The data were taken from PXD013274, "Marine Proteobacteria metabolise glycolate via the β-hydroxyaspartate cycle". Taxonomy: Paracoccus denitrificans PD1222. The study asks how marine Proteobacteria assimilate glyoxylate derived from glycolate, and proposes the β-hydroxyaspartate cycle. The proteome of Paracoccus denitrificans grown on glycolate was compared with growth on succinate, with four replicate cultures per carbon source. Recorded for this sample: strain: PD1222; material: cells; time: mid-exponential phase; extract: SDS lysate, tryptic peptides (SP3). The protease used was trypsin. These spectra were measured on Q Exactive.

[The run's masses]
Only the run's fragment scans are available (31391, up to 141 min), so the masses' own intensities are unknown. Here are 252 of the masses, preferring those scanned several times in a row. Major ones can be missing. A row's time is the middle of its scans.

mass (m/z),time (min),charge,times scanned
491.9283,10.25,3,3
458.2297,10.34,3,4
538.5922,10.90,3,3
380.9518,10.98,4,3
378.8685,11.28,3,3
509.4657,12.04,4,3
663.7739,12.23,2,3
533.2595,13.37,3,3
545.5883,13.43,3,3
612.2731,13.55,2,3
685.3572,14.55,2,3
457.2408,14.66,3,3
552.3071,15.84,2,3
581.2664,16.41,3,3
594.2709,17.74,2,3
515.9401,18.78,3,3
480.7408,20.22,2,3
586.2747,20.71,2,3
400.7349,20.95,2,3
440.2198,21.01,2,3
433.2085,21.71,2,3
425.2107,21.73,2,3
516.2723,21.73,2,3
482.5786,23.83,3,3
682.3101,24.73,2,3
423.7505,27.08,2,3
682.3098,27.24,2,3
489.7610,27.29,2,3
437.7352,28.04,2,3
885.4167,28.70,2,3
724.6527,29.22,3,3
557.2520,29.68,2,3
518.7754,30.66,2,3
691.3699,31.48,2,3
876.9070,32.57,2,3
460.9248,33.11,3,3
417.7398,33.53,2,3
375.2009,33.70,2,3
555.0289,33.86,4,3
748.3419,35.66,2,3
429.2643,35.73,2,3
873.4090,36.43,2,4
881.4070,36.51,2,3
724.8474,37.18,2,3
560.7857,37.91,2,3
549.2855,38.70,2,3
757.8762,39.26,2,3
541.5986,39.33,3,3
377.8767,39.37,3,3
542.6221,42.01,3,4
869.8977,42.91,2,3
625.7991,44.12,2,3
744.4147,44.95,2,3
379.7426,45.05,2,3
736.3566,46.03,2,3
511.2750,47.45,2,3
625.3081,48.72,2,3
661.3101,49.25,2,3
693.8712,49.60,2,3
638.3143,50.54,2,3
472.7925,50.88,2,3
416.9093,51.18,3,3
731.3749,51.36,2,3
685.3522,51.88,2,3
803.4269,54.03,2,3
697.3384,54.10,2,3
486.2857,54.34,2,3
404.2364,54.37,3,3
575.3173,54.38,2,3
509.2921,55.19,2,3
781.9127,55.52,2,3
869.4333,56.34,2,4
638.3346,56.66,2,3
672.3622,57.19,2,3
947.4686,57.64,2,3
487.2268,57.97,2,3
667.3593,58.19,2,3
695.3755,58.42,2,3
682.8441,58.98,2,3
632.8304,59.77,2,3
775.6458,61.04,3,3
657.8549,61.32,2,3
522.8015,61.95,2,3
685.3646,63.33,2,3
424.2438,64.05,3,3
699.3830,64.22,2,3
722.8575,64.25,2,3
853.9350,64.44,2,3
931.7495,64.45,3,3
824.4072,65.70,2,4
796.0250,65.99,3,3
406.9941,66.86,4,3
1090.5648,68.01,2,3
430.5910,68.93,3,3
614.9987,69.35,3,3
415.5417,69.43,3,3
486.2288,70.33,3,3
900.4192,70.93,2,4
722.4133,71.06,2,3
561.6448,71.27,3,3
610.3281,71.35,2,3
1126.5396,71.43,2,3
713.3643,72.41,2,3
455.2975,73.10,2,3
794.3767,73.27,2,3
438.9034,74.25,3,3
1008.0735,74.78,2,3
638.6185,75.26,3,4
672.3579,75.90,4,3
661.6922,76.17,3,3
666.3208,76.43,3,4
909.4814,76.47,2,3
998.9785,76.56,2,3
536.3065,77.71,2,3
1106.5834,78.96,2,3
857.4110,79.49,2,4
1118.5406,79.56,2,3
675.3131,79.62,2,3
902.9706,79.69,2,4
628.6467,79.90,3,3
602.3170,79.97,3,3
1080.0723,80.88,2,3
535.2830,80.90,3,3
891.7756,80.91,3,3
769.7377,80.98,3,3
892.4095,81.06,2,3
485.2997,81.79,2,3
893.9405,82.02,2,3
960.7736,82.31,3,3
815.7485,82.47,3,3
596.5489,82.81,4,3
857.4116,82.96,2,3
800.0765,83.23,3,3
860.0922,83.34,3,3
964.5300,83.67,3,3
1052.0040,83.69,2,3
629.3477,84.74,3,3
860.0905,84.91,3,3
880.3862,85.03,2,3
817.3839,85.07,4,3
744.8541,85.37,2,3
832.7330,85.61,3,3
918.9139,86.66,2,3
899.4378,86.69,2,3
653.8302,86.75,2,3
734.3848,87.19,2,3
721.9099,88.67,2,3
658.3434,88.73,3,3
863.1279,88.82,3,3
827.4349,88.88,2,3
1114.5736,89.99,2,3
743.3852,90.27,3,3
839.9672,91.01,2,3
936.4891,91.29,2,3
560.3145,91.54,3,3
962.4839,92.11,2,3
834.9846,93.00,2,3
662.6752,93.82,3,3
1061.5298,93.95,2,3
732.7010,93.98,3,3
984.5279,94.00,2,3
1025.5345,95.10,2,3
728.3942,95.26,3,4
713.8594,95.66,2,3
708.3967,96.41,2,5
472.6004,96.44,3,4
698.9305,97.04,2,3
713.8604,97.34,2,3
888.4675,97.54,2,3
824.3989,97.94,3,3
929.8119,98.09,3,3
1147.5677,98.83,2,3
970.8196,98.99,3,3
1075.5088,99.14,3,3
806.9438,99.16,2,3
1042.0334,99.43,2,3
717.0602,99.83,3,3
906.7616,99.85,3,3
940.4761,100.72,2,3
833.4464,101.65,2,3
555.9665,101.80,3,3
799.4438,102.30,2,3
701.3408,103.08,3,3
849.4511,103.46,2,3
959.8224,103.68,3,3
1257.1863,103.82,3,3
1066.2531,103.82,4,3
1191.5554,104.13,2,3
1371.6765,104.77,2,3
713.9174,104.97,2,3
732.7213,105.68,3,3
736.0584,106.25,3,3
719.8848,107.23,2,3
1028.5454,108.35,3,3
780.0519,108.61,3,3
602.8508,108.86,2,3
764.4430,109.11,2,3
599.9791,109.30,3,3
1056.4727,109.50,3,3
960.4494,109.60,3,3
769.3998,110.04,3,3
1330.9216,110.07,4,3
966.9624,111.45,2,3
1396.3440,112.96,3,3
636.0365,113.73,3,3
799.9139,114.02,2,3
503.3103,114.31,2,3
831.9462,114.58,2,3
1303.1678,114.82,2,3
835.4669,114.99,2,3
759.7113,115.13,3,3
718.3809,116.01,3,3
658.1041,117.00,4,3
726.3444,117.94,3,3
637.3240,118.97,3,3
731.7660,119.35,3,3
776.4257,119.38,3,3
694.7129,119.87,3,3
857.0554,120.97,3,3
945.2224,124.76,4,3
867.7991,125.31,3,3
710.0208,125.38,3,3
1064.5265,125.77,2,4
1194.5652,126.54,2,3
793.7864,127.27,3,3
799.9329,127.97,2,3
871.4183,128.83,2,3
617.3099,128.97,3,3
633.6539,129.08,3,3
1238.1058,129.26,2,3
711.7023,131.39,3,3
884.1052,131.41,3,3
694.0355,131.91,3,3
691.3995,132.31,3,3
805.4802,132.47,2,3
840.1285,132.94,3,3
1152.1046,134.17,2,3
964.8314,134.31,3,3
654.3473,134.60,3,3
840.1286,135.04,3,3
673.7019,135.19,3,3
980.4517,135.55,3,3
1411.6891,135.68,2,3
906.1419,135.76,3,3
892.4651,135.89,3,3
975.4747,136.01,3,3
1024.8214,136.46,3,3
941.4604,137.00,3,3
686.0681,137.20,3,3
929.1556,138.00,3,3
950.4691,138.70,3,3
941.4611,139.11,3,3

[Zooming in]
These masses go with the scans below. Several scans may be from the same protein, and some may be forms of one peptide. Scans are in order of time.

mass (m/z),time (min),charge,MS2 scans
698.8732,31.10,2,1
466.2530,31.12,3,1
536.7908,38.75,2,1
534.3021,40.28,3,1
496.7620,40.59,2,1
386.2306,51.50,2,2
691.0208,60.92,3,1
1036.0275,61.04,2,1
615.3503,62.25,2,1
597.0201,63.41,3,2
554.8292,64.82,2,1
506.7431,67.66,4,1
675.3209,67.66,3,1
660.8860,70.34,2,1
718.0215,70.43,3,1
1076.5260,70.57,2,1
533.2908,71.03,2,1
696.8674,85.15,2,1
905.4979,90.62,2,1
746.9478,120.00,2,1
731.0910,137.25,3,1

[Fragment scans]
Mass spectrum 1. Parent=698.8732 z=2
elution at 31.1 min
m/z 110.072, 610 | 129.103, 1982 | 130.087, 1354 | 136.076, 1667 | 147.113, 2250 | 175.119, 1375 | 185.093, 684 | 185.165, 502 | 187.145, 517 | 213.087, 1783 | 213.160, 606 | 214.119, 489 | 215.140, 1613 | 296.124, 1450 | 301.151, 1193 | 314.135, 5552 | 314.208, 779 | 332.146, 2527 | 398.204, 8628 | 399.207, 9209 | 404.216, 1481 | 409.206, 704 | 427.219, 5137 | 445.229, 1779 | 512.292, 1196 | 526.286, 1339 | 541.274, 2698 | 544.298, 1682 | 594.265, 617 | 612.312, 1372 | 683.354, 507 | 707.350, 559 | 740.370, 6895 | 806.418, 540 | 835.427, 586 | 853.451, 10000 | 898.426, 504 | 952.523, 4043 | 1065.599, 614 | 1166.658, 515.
Plausible peptides:
#1 ETTLVIGAAHGAEK [0.99]
Peaks accounted for:
m/z 110.07: H immonium
m/z 129.10: y1-H2O
m/z 130.09: y1-NH3
m/z 147.11: y1
m/z 185.17: LV-CO internal
m/z 187.15: TL-CO internal
m/z 213.09: b2-H2O
m/z 213.16: LV internal
m/z 215.14: TL internal
m/z 314.14: b3-H2O
m/z 314.21: TLV internal
m/z 332.15: b3
m/z 404.22: y4
m/z 427.22: b4-H2O
m/z 445.23: b4
m/z 526.29: b5-H2O
m/z 541.27: y5
m/z 544.30: b5
m/z 612.31: y6
m/z 683.35: y7
m/z 740.37: y8
m/z 853.45: y9
m/z 952.52: y10
m/z 1065.60: y11
m/z 1166.66: y12

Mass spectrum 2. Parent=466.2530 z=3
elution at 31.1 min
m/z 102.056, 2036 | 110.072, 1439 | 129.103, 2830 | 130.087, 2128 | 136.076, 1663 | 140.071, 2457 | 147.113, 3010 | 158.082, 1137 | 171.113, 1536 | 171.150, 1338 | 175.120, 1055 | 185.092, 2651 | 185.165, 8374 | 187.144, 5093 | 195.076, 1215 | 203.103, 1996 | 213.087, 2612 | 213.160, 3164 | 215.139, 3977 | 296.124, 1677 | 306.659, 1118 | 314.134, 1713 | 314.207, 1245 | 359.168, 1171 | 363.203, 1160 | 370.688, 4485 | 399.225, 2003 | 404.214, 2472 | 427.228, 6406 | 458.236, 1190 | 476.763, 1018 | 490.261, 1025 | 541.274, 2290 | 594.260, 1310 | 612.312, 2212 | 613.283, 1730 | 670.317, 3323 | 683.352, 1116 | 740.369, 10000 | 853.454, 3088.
Same neutral mass as scan 1, at another charge and at about the same time. Shared peaks include that scan's y1, y4, y5, y6, y7, y8 and y9.
Plausible peptides:
#1 ETTLVIGAAHGAEK [0.99]
Peaks accounted for:
m/z 102.06: a1
m/z 110.07: H immonium
m/z 129.10: y1-H2O
m/z 130.09: y1-NH3
m/z 147.11: y1
m/z 171.11: IG internal
m/z 185.17: LV-CO internal
m/z 187.14: TL-CO internal
m/z 203.10: a2
m/z 213.09: b2-H2O
m/z 213.16: LV internal
m/z 215.14: TL internal
m/z 306.66: y6 2+
m/z 314.13: b3-H2O
m/z 314.21: TLV internal
m/z 370.69: y8 2+
m/z 404.21: y4
m/z 427.23: y9 2+
m/z 476.76: y10 2+
m/z 541.27: y5
m/z 612.31: y6
m/z 683.35: y7
m/z 740.37: y8
m/z 853.45: y9
Probably co-isolated: SDRVPDIDSTYK (3+, m/z 465.90): b3 359.17, b4 458.24, y5 613.28, b6 670.32

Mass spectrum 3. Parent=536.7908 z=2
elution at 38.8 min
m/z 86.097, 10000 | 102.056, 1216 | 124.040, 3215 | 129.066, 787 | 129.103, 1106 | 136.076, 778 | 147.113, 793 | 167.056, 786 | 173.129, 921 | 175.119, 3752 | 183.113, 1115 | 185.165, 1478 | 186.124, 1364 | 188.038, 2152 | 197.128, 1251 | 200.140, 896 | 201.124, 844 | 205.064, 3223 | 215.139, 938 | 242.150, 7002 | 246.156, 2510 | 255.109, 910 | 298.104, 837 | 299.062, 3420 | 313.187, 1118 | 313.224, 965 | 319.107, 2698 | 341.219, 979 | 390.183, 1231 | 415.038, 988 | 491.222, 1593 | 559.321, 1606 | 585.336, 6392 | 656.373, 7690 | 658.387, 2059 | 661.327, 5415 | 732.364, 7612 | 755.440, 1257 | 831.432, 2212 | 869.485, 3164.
Plausible peptides:
#1 GALVAGLSNDR [0.99]
Peaks accounted for:
m/z 86.10: L/I immonium
m/z 129.07: b2
m/z 173.13: LS-CO internal
m/z 175.12: y1
m/z 183.11: LS-H2O internal
m/z 201.12: LS internal
m/z 242.15: b3
m/z 313.22: a4
m/z 341.22: b4
m/z 491.22: y4
m/z 661.33: y6
m/z 732.36: y7
m/z 831.43: y8
Probably co-isolated: GM[+15.9949]NVAPIEAR (2+, m/z 537.27): b2 205.06, y2 246.16, b3 319.11, y5 585.34, y6 656.37, y7 755.44, y8 869.49

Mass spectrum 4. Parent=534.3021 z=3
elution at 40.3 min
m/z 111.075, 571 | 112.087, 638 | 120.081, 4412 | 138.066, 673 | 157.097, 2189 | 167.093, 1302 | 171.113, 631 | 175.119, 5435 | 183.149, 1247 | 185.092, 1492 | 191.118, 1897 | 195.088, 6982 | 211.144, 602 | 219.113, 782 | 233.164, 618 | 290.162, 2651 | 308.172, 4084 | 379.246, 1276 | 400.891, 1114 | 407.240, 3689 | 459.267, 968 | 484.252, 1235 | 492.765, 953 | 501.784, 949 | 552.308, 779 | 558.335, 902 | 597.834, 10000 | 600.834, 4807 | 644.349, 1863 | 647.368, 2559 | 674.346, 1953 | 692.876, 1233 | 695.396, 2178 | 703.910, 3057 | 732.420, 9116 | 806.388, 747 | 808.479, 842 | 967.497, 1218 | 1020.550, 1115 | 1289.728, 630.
Plausible peptides:
#1 HGLVPLPGRPVTSDR [0.99]
Peaks accounted for:
m/z 112.09: R-NH3 immonium
m/z 167.09: a2
m/z 171.11: GL internal
m/z 175.12: y1
m/z 183.15: PL-CO internal
m/z 195.09: b2
m/z 211.14: PL internal
m/z 290.16: b3-H2O
m/z 308.17: b3
m/z 379.25: a4
m/z 407.24: b4
m/z 484.25: y9-NH3 2+
m/z 492.77: y9 2+
m/z 597.83: y11 2+
m/z 647.37: y12 2+
m/z 674.35: y6
m/z 695.40: y13-NH3 2+
m/z 703.91: y13 2+
m/z 732.42: y14 2+
m/z 967.50: y9-NH3

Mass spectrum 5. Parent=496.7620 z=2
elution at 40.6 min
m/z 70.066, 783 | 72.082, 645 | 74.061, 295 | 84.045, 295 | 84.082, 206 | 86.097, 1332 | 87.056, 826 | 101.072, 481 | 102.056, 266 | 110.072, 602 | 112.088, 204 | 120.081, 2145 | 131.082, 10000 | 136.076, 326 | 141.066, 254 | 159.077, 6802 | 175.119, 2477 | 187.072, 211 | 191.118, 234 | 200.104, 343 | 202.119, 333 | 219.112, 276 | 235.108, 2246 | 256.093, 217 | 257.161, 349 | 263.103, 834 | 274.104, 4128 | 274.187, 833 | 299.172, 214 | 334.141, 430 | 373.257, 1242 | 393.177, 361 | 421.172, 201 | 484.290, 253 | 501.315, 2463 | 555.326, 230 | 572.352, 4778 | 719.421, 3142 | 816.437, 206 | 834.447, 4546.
Plausible peptides:
#1 SADFAQVVR [0.99]
Peaks accounted for:
m/z 72.08: V immonium
m/z 84.05: Q-NH3 immonium
m/z 101.07: Q immonium
m/z 112.09: R-NH3 immonium
m/z 120.08: F immonium
m/z 131.08: a2
m/z 141.07: b2-H2O
m/z 159.08: b2
m/z 175.12: y1
m/z 187.07: AD internal
m/z 191.12: FA-CO internal
m/z 200.10: AQ internal
m/z 219.11: FA internal
m/z 235.11: DF-CO internal
m/z 256.09: b3-H2O
m/z 257.16: y2-NH3
m/z 263.10: DF internal
m/z 274.10: b3
m/z 274.19: y2
m/z 299.17: AQV internal
m/z 334.14: ADF internal
m/z 373.26: y3
m/z 393.18: a4
m/z 421.17: b4
m/z 484.29: y4-NH3
m/z 501.32: y4
m/z 555.33: y5-NH3
m/z 572.35: y5
m/z 719.42: y6
m/z 816.44: y7-H2O
m/z 834.45: y7

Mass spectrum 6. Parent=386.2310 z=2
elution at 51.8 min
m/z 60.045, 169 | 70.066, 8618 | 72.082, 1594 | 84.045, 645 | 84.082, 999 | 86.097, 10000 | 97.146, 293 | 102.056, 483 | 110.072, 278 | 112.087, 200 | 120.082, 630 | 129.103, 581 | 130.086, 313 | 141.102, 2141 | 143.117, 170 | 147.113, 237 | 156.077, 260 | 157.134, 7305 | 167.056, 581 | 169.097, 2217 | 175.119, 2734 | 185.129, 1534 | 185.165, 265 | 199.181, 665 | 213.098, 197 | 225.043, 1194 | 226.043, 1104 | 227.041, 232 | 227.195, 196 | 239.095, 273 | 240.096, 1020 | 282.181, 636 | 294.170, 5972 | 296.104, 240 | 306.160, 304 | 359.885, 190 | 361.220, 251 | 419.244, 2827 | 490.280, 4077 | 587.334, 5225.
Plausible peptides:
#1 ALPALMR [0.99]
Peaks accounted for:
m/z 70.07: P immonium
m/z 86.10: L/I immonium
m/z 112.09: R-NH3 immonium
m/z 141.10: PA-CO internal
m/z 157.13: a2
m/z 169.10: PA internal
m/z 175.12: y1
m/z 185.13: b2
m/z 282.18: b3
m/z 294.17: y5 2+
m/z 306.16: y2
m/z 419.24: y3
m/z 490.28: y4
m/z 587.33: y5

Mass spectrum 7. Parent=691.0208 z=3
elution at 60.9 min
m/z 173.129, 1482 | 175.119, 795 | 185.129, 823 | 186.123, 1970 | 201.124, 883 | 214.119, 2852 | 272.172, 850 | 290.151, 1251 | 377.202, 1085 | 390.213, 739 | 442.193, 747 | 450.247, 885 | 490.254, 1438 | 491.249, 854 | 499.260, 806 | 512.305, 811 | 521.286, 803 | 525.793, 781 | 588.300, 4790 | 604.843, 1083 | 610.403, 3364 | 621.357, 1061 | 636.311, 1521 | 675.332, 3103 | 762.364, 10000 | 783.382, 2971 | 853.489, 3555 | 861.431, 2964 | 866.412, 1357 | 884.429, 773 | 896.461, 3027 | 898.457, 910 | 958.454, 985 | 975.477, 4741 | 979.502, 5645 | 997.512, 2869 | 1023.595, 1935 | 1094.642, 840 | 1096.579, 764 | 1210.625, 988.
Plausible peptides:
#1 IAGAHADFLTVNVSSPNTEK [0.99]
Peaks accounted for:
m/z 173.13: TV-CO internal
m/z 185.13: b2
m/z 186.12: VN-CO internal
m/z 201.12: TV internal
m/z 214.12: VN internal
m/z 377.20: y3
m/z 442.19: PNTE internal
m/z 450.25: b5
m/z 490.25: b10-H2O 2+
m/z 491.25: y4
m/z 499.26: b10 2+
m/z 521.29: b6
m/z 588.30: y5
m/z 636.31: b7
m/z 675.33: y6
m/z 762.36: y7
m/z 783.38: b8
m/z 861.43: y8
m/z 896.46: b9
m/z 898.46: b18 2+
m/z 958.45: y9-NH3
m/z 975.48: y9
m/z 997.51: b10
m/z 1096.58: b11
m/z 1210.63: b12

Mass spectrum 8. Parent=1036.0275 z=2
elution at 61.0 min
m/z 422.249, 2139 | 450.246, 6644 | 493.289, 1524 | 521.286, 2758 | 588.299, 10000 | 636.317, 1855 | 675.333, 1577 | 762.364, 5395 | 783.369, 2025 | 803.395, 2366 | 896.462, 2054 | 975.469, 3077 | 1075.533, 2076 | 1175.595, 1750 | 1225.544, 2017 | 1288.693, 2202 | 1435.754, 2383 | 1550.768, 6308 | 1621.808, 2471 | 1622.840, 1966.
The same neutral mass as scan 7, at another charge and at about the same time. Shared peaks include that scan's b6, b7, b8, b9, y5, y6, y7 and y9.
Plausible peptides:
#1 IAGAHADFLTVNVSSPNTEK [0.90]
Peaks accounted for:
m/z 422.25: a5
m/z 450.25: b5
m/z 493.29: a6
m/z 521.29: b6
m/z 588.30: y5
m/z 636.32: b7
m/z 675.33: y6
m/z 762.36: y7
m/z 783.37: b8
m/z 896.46: b9
m/z 975.47: y9
m/z 1175.60: y11
m/z 1288.69: y12
m/z 1435.75: y13
m/z 1550.77: y14
m/z 1621.81: y15

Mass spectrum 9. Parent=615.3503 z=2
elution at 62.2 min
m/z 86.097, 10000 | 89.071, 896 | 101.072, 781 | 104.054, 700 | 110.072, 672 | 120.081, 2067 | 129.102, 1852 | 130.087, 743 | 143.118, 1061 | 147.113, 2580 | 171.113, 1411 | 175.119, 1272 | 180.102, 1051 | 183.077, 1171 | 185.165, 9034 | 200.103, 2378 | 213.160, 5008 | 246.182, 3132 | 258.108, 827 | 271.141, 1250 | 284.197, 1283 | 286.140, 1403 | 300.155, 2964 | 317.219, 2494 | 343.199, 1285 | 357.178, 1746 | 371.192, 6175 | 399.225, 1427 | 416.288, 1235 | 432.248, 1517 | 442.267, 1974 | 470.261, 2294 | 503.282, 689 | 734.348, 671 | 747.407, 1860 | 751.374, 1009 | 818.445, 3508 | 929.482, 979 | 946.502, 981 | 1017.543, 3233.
Plausible peptides:
#1 LVAQAMAEGIVK [0.99]
Peaks accounted for:
m/z 86.10: L/I immonium
m/z 101.07: Q immonium
m/z 104.05: M immonium
m/z 129.10: y1-H2O
m/z 130.09: y1-NH3
m/z 143.12: VA-CO internal
m/z 147.11: y1
m/z 171.11: VA internal
m/z 185.17: a2
m/z 200.10: AQ internal
m/z 213.16: b2
m/z 246.18: y2
m/z 258.11: AEG internal
m/z 271.14: AQA internal
m/z 284.20: b3
m/z 300.16: EGI internal
m/z 371.19: AEGI internal
m/z 399.23: EGIV internal
m/z 416.29: y4
m/z 747.41: y7
m/z 818.45: y8
m/z 929.48: y9-NH3
m/z 946.50: y9
m/z 1017.54: y10

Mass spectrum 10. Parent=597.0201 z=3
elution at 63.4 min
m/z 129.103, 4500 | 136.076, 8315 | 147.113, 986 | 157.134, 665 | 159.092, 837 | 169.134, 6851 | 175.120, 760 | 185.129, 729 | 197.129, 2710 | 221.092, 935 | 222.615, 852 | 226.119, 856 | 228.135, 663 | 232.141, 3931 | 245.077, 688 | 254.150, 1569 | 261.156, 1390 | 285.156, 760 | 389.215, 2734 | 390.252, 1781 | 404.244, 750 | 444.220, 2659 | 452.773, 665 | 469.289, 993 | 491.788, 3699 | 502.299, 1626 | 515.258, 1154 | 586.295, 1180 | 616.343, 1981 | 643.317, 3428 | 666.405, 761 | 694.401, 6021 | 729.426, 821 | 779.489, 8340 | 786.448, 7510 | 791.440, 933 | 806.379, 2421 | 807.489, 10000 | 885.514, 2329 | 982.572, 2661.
Plausible peptides:
#1 LAQRPAGIPVGLNIGANK [0.99]
Peaks accounted for:
m/z 129.10: y1-H2O
m/z 147.11: y1
m/z 157.13: a2
m/z 169.13: PV-CO internal
m/z 185.13: b2
m/z 197.13: PV internal
m/z 226.12: PAG internal
m/z 228.14: LN internal
m/z 254.15: PVG internal
m/z 261.16: y2
m/z 285.16: GLN internal
m/z 389.22: y4
m/z 404.24: b8 2+
m/z 452.77: b9 2+
m/z 469.29: b4
m/z 491.79: y10 2+
m/z 502.30: y5
m/z 616.34: y6
m/z 666.41: a7
m/z 694.40: b7
m/z 729.43: y7
m/z 779.49: a8
m/z 786.45: y8
m/z 807.49: b8
m/z 885.51: y9
m/z 982.57: y10
Probably co-isolated: MEDEITYVYGAAPDGR (3+, m/z 596.27): y1 175.12, y2 232.14, y4 444.22, y5 515.26, y6 586.30, y7 643.32, y8 806.38

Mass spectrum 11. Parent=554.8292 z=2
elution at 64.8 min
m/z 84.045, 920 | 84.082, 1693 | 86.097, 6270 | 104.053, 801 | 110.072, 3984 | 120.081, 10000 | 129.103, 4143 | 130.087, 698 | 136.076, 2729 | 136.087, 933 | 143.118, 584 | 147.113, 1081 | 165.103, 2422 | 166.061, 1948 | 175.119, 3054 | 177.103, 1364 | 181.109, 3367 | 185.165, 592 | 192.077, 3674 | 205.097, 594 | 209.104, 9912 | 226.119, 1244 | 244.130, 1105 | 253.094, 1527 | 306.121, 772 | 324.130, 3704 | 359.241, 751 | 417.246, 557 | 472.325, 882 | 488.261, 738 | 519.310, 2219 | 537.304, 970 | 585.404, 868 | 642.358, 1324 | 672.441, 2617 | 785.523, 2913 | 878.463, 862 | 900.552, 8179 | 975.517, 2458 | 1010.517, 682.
Plausible peptides:
#1 AHDLSILALR [0.99]
Peaks accounted for:
m/z 86.10: L/I immonium
m/z 110.07: H immonium
m/z 175.12: y1
m/z 181.11: a2
m/z 209.10: b2
m/z 253.09: HD internal
m/z 306.12: b3-H2O
m/z 324.13: b3
m/z 359.24: y3
m/z 472.33: y4
m/z 519.31: y9 2+
m/z 585.40: y5
m/z 672.44: y6
m/z 785.52: y7
m/z 900.55: y8

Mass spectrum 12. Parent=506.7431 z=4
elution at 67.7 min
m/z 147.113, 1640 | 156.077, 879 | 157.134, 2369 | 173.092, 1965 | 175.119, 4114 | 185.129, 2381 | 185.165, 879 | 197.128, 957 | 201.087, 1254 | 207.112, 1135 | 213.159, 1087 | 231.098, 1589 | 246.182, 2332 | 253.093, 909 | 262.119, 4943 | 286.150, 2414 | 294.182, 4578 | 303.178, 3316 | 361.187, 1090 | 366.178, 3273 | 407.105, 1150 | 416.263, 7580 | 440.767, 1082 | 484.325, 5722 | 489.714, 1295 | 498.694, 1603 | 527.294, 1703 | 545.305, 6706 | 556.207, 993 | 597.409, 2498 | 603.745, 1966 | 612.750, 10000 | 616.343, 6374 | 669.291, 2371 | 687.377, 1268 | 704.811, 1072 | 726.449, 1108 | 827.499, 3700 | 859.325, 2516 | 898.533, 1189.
Plausible peptides:
#1 IDHPFAHC[+57.0215]MDLAAELQR [0.99]
Peaks accounted for:
m/z 173.09: AE-CO internal
m/z 175.12: y1
m/z 201.09: AE internal
m/z 253.09: DH internal
m/z 286.15: y2-NH3
m/z 303.18: y2
m/z 366.18: b3
m/z 407.11: C[+57.0215]MD internal
m/z 416.26: y3
m/z 489.71: b8 2+
m/z 527.29: y4-H2O
m/z 545.31: y4
m/z 603.75: b10-H2O 2+
m/z 612.75: b10 2+
m/z 616.34: y5
m/z 669.29: b11 2+
m/z 687.38: y6
m/z 704.81: b12 2+
Probably co-isolated: LATELPLVR (2+, m/z 506.31): b2 185.13, y4 484.33, y5 597.41, y6 726.45, y7 827.50, y8 898.53

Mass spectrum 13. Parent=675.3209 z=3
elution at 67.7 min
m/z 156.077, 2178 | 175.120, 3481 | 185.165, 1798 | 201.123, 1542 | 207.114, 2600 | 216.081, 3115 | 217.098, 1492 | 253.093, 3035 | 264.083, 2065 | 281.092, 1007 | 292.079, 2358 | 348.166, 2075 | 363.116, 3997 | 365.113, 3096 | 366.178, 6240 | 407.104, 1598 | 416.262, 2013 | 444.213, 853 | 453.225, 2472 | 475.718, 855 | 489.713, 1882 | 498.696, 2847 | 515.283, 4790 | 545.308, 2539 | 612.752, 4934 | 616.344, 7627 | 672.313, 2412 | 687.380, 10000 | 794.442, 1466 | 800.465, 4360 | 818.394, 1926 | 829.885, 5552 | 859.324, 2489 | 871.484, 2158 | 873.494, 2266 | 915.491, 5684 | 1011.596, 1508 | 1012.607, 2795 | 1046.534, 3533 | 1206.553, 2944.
Same neutral mass as scan 12, at another charge and at about the same time. The peaks in common include scan 12's b3, b8 2+, b10 2+, y1, y3, y4, y5 and y6.
Plausible peptides:
#1 IDHPFAHC[+57.0215]MDLAAELQR [0.99]
Peaks accounted for:
m/z 175.12: y1
m/z 201.12: a2
m/z 253.09: DH internal
m/z 264.08: C[+57.0215]M-CO internal
m/z 292.08: C[+57.0215]M internal
m/z 348.17: b3-H2O
m/z 366.18: b3
m/z 407.10: C[+57.0215]MD internal
m/z 416.26: y3
m/z 453.23: HPFA internal
m/z 489.71: b8 2+
m/z 545.31: y4
m/z 612.75: b10 2+
m/z 616.34: y5
m/z 672.31: y11 2+
m/z 687.38: y6
m/z 800.47: y7
m/z 818.39: b7
m/z 915.49: y8
m/z 1046.53: y9
m/z 1206.55: y10

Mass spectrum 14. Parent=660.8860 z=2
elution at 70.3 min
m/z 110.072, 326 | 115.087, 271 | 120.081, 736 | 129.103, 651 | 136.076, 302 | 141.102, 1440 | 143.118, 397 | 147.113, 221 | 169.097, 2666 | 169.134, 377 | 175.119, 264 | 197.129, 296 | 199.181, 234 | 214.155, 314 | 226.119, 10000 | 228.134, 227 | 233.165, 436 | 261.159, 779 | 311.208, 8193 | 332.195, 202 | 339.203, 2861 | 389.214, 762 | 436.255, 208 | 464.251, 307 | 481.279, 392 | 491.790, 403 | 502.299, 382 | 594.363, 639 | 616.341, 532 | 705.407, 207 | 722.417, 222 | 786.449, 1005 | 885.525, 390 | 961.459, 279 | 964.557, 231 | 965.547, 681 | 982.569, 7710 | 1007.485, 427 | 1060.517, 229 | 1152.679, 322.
Relative to scan 10, this peptide measures about 468.28 Da lighter. Shared peaks include scan 10's y2, y4, y5, y6, y8, y9, y10 and y10 2+. Shifted by that mass: that scan's b7 to 226.12 (b3 here), b8 to 339.20 (b4 here).
Plausible peptides:
#1 PAGIPVGLNIGANK [0.99]
Peaks accounted for:
m/z 129.10: y1-H2O
m/z 141.10: a2
m/z 147.11: y1
m/z 169.10: b2
m/z 169.13: PV-CO internal
m/z 197.13: PV internal
m/z 226.12: b3
m/z 228.13: LN internal
m/z 261.16: y2
m/z 311.21: a4
m/z 332.20: y3
m/z 339.20: b4
m/z 389.21: y4
m/z 436.26: b5
m/z 481.28: PVGLN internal
m/z 491.79: y10 2+
m/z 502.30: y5
m/z 594.36: PVGLNI internal
m/z 616.34: y6
m/z 786.45: y8
m/z 885.53: y9
m/z 965.55: y10-NH3
m/z 982.57: y10
m/z 1152.68: y12

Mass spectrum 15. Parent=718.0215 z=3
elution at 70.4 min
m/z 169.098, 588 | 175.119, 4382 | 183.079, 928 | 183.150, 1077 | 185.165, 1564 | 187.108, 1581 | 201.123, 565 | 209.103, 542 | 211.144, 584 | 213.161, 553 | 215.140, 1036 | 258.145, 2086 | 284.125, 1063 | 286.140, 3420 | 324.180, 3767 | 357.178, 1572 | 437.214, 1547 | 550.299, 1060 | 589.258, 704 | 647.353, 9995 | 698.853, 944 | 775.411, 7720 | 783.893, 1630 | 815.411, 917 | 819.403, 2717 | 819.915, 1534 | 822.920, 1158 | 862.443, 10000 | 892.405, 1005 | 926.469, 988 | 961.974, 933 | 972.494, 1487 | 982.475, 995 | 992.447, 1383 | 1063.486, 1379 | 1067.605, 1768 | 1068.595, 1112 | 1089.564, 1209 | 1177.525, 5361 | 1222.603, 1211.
Plausible peptides:
#1 DGLASPHANEAGGLSGAPLFDR [0.99]
Peaks accounted for:
m/z 169.10: AP internal
m/z 175.12: y1
m/z 183.15: PL-CO internal
m/z 201.12: LS internal
m/z 209.10: HA internal
m/z 211.14: PL internal
m/z 258.15: a3
m/z 286.14: b3
m/z 324.18: y5 2+
m/z 357.18: b4
m/z 437.21: y3
m/z 550.30: y4
m/z 647.35: y5
m/z 775.41: y7
m/z 862.44: y8
m/z 992.45: b10
m/z 1063.49: b11
m/z 1089.56: y11
m/z 1177.53: b13

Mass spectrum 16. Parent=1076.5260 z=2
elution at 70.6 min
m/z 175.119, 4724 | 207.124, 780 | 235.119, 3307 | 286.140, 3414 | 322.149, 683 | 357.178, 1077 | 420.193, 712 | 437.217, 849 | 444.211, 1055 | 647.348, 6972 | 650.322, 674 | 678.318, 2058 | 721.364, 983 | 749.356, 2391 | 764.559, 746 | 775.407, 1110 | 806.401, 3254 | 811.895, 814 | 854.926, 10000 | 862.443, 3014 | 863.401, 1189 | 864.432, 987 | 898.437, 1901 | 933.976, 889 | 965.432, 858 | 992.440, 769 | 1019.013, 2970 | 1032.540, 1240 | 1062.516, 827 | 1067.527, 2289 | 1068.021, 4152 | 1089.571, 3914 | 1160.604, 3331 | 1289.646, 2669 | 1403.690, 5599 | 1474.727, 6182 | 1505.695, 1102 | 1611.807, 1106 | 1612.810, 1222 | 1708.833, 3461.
Same neutral mass as scan 15, at another charge and at about the same time. Shared peaks include scan 15's b4, b10, y1, y3, y5, y7, y8 and y11.
Plausible peptides:
#1 DGLASPHANEAGGLSGAPLFDR [0.99]
Peaks accounted for:
m/z 175.12: y1
m/z 207.12: PH-CO internal
m/z 235.12: PH internal
m/z 286.14: b3
m/z 322.15: SPH internal
m/z 357.18: b4
m/z 420.19: y3-NH3
m/z 437.22: y3
m/z 444.21: b5
m/z 647.35: y5
m/z 650.32: a7
m/z 678.32: b7
m/z 721.36: a8
m/z 749.36: b8
m/z 775.41: y7
m/z 806.40: y16 2+
m/z 854.93: y17 2+
m/z 862.44: y8
m/z 863.40: b9
m/z 898.44: y18 2+
m/z 992.44: b10
m/z 1019.01: y21 2+
m/z 1032.54: y10
m/z 1067.53: precursor-H2O 2+
m/z 1068.02: precursor-NH3 2+
m/z 1089.57: y11
m/z 1160.60: y12
m/z 1289.65: y13
m/z 1403.69: y14
m/z 1474.73: y15
m/z 1505.70: b17
m/z 1611.81: y16
m/z 1612.81: y16 M+1
m/z 1708.83: y17

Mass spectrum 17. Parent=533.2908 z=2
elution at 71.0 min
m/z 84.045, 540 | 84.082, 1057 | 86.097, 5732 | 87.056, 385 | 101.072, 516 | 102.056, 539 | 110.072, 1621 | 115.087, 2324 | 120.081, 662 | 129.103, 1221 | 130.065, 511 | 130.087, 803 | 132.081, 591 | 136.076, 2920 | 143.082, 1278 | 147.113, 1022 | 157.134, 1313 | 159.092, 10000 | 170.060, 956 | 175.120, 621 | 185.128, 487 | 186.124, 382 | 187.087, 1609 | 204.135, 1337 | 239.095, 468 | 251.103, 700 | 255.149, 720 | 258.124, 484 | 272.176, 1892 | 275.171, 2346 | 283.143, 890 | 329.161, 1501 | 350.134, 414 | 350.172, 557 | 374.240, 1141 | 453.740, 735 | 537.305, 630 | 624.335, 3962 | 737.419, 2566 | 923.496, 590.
Plausible peptides:
#1 AAWLSYVAGK [0.99]
Peaks accounted for:
m/z 84.08: K-NH3 immonium
m/z 86.10: L/I immonium
m/z 115.09: a2
m/z 129.10: y1-H2O
m/z 130.09: y1-NH3
m/z 136.08: Y immonium
m/z 143.08: b2
m/z 147.11: y1
m/z 159.09: W immonium
m/z 186.12: y2-H2O
m/z 204.14: y2
m/z 251.10: SY internal
m/z 258.12: AW internal
m/z 275.17: y3
m/z 329.16: b3
m/z 350.17: SYV internal
m/z 374.24: y4
m/z 453.74: y8-NH3 2+
m/z 537.31: y5
m/z 624.34: y6
m/z 737.42: y7
m/z 923.50: y8

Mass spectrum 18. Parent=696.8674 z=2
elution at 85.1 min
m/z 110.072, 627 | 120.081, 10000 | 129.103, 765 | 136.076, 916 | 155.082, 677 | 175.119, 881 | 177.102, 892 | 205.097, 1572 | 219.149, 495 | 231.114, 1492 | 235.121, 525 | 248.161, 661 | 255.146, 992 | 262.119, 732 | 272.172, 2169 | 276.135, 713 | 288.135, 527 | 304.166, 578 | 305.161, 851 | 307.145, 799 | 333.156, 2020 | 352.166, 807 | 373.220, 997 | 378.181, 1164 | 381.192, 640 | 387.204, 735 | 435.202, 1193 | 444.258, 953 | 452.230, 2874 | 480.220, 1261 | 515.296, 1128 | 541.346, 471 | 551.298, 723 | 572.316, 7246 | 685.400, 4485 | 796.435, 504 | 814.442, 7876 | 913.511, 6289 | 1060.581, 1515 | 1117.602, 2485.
Plausible peptides:
#1 AGFGFVEIGAATPR [0.99]
Peaks accounted for:
m/z 120.08: F immonium
m/z 175.12: y1
m/z 177.10: GF-CO internal
m/z 205.10: GF internal
m/z 255.15: y2-NH3
m/z 262.12: GFG internal
m/z 272.17: y2
m/z 276.14: b3
m/z 304.17: GFV internal
m/z 305.16: a4
m/z 333.16: b4
m/z 352.17: FGF internal
m/z 373.22: y3
m/z 444.26: y4
m/z 452.23: a5
m/z 480.22: b5
m/z 515.30: y5
m/z 572.32: y6
m/z 685.40: y7
m/z 796.44: y8-H2O
m/z 814.44: y8
m/z 913.51: y9
m/z 1060.58: y10
m/z 1117.60: y11

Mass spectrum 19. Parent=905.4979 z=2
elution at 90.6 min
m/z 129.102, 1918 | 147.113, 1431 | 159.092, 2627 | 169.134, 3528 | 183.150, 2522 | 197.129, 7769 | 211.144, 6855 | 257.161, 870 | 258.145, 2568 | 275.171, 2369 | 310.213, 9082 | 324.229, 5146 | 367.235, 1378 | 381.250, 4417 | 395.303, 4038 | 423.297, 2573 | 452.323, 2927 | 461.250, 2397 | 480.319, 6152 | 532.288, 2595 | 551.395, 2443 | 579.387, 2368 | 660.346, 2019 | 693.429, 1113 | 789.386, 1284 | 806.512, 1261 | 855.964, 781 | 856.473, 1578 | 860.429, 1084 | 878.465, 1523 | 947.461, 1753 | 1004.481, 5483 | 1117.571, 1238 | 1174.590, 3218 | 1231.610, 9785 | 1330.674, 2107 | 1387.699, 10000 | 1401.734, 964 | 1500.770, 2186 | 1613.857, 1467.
Plausible peptides:
#1 VPLIGVGGIGSAEQAWQK [0.99]
Peaks accounted for:
m/z 129.10: y1-H2O
m/z 147.11: y1
m/z 159.09: W immonium
m/z 169.13: a2
m/z 183.15: PL-CO internal
m/z 197.13: b2
m/z 211.14: PL internal
m/z 257.16: y2-H2O
m/z 258.15: y2-NH3
m/z 275.17: y2
m/z 310.21: b3
m/z 324.23: PLI internal
m/z 381.25: PLIG internal
m/z 395.30: a4
m/z 423.30: b4
m/z 452.32: a5
m/z 461.25: y3
m/z 480.32: b5
m/z 532.29: y4
m/z 551.40: a6
m/z 579.39: b6
m/z 660.35: y5
m/z 693.43: b8
m/z 789.39: y6
m/z 806.51: b9
m/z 855.96: y17 2+
m/z 856.47: y17 2+ M+1
m/z 860.43: y7
m/z 947.46: y8
m/z 1004.48: y9
m/z 1117.57: y10
m/z 1174.59: y11
m/z 1231.61: y12
m/z 1330.67: y13
m/z 1387.70: y14
m/z 1500.77: y15
m/z 1613.86: y16

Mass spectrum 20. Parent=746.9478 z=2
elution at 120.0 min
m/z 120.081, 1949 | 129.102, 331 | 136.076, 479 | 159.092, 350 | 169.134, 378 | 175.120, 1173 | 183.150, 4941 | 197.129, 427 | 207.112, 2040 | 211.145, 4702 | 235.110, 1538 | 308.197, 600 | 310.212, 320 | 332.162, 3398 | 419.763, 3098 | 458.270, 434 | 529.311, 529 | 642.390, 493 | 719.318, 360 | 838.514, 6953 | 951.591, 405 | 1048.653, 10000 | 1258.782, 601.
Plausible peptides:
#1 SFPLPLPVIAPSVR [0.99]
Peaks accounted for:
m/z 120.08: F immonium
m/z 169.13: PV-CO internal
m/z 175.12: y1
m/z 183.15: PL-CO internal
m/z 197.13: PV internal
m/z 207.11: a2
m/z 211.15: PL internal
m/z 235.11: b2
m/z 308.20: PLP internal
m/z 310.21: LPV internal
m/z 332.16: b3
m/z 419.76: y8 2+
m/z 458.27: y4
m/z 529.31: y5
m/z 642.39: y6
m/z 838.51: y8
m/z 951.59: y9
m/z 1048.65: y10
m/z 1258.78: y12

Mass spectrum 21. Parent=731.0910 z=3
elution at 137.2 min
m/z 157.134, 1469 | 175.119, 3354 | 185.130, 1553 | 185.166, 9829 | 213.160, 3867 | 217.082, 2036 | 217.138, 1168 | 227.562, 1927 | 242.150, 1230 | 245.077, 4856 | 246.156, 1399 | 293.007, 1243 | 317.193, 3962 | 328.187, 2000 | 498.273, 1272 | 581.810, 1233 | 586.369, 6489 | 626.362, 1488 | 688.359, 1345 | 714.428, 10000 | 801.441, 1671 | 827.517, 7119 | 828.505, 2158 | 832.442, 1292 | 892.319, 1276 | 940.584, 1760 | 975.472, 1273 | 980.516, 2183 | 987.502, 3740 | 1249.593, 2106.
Plausible peptides:
#1 LRDLQGPEALSALLQGVLAAR [0.90]
Peaks accounted for:
m/z 157.13: AL-CO internal
m/z 175.12: y1
m/z 185.13: AL internal
m/z 185.17: VL-CO internal
m/z 213.16: VL internal
m/z 242.15: LQ internal
m/z 246.16: y2
m/z 317.19: y3
m/z 581.81: b11-H2O 2+
m/z 586.37: y6
m/z 626.36: b5
m/z 714.43: y7
m/z 827.52: y8
m/z 940.58: y9
m/z 980.52: b9

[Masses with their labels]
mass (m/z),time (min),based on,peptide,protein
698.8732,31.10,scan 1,ETTLVIGAAHGAEK,"Transcriptional regulator, DeoR family (A1B9P4)"
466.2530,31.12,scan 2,ETTLVIGAAHGAEK,"Transcriptional regulator, DeoR family (A1B9P4)"
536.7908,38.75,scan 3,GALVAGLSNDR,"Transcriptional regulator, DeoR family (A1B9P4)"
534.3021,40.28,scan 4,HGLVPLPGRPVTSDR,Dihydroorotate dehydrogenase (quinone) (A1B624)
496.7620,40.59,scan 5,SADFAQVVR,Dihydroorotate dehydrogenase (quinone) (A1B624)
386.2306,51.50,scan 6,ALPALMR,Dihydroorotate dehydrogenase (quinone) (A1B624)
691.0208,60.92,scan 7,IAGAHADFLTVNVSSPNTEK,Dihydroorotate dehydrogenase (quinone) (A1B624)
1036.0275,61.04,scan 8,IAGAHADFLTVNVSSPNTEK,Dihydroorotate dehydrogenase (quinone) (A1B624)
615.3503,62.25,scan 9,LVAQAMAEGIVK,"Transcriptional regulator, DeoR family (A1B9P4)"
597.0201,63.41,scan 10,LAQRPAGIPVGLNIGANK,Dihydroorotate dehydrogenase (quinone) (A1B624)
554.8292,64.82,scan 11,AHDLSILALR,Dihydroorotate dehydrogenase (quinone) (A1B624)
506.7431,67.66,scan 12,IDHPFAHC[+57.0215]MDLAAELQR,"Transcriptional regulator, DeoR family (A1B9P4)"
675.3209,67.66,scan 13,IDHPFAHC[+57.0215]MDLAAELQR,"Transcriptional regulator, DeoR family (A1B9P4)"
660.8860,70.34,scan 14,PAGIPVGLNIGANK,Dihydroorotate dehydrogenase (quinone) (A1B624)
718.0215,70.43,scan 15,DGLASPHANEAGGLSGAPLFDR,Dihydroorotate dehydrogenase (quinone) (A1B624)
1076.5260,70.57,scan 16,DGLASPHANEAGGLSGAPLFDR,Dihydroorotate dehydrogenase (quinone) (A1B624)
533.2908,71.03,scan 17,AAWLSYVAGK,"Transcriptional regulator, DeoR family (A1B9P4)"
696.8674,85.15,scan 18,AGFGFVEIGAATPR,Dihydroorotate dehydrogenase (quinone) (A1B624)
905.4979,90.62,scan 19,VPLIGVGGIGSAEQAWQK,Dihydroorotate dehydrogenase (quinone) (A1B624)
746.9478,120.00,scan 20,SFPLPLPVIAPSVR,"Transcriptional regulator, DeoR family (A1B9P4)"
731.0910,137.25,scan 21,LRDLQGPEALSALLQGVLAAR,Dihydroorotate dehydrogenase (quinone) (A1B624)

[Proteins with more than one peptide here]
- Scans 1, 2, 3, 9, 12, 13, 17 and 20: 6 peptides of Transcriptional regulator, DeoR family (Pden_4174, A1B9P4). These scans cover residues 14-23, 42-53, 56-72, 166-179, 248-258 and 268-281 of its 310 residues.
- Scans 4, 5, 6, 7, 8, 10, 11, 14, 15, 16, 18, 19 and 21: 11 peptides of Dihydroorotate dehydrogenase (quinone) (Pden_2884, A1B624). These scans cover residues 20-44, 70-90, 127-144, 150-199, 246-267 and 283-300 of its 352 residues.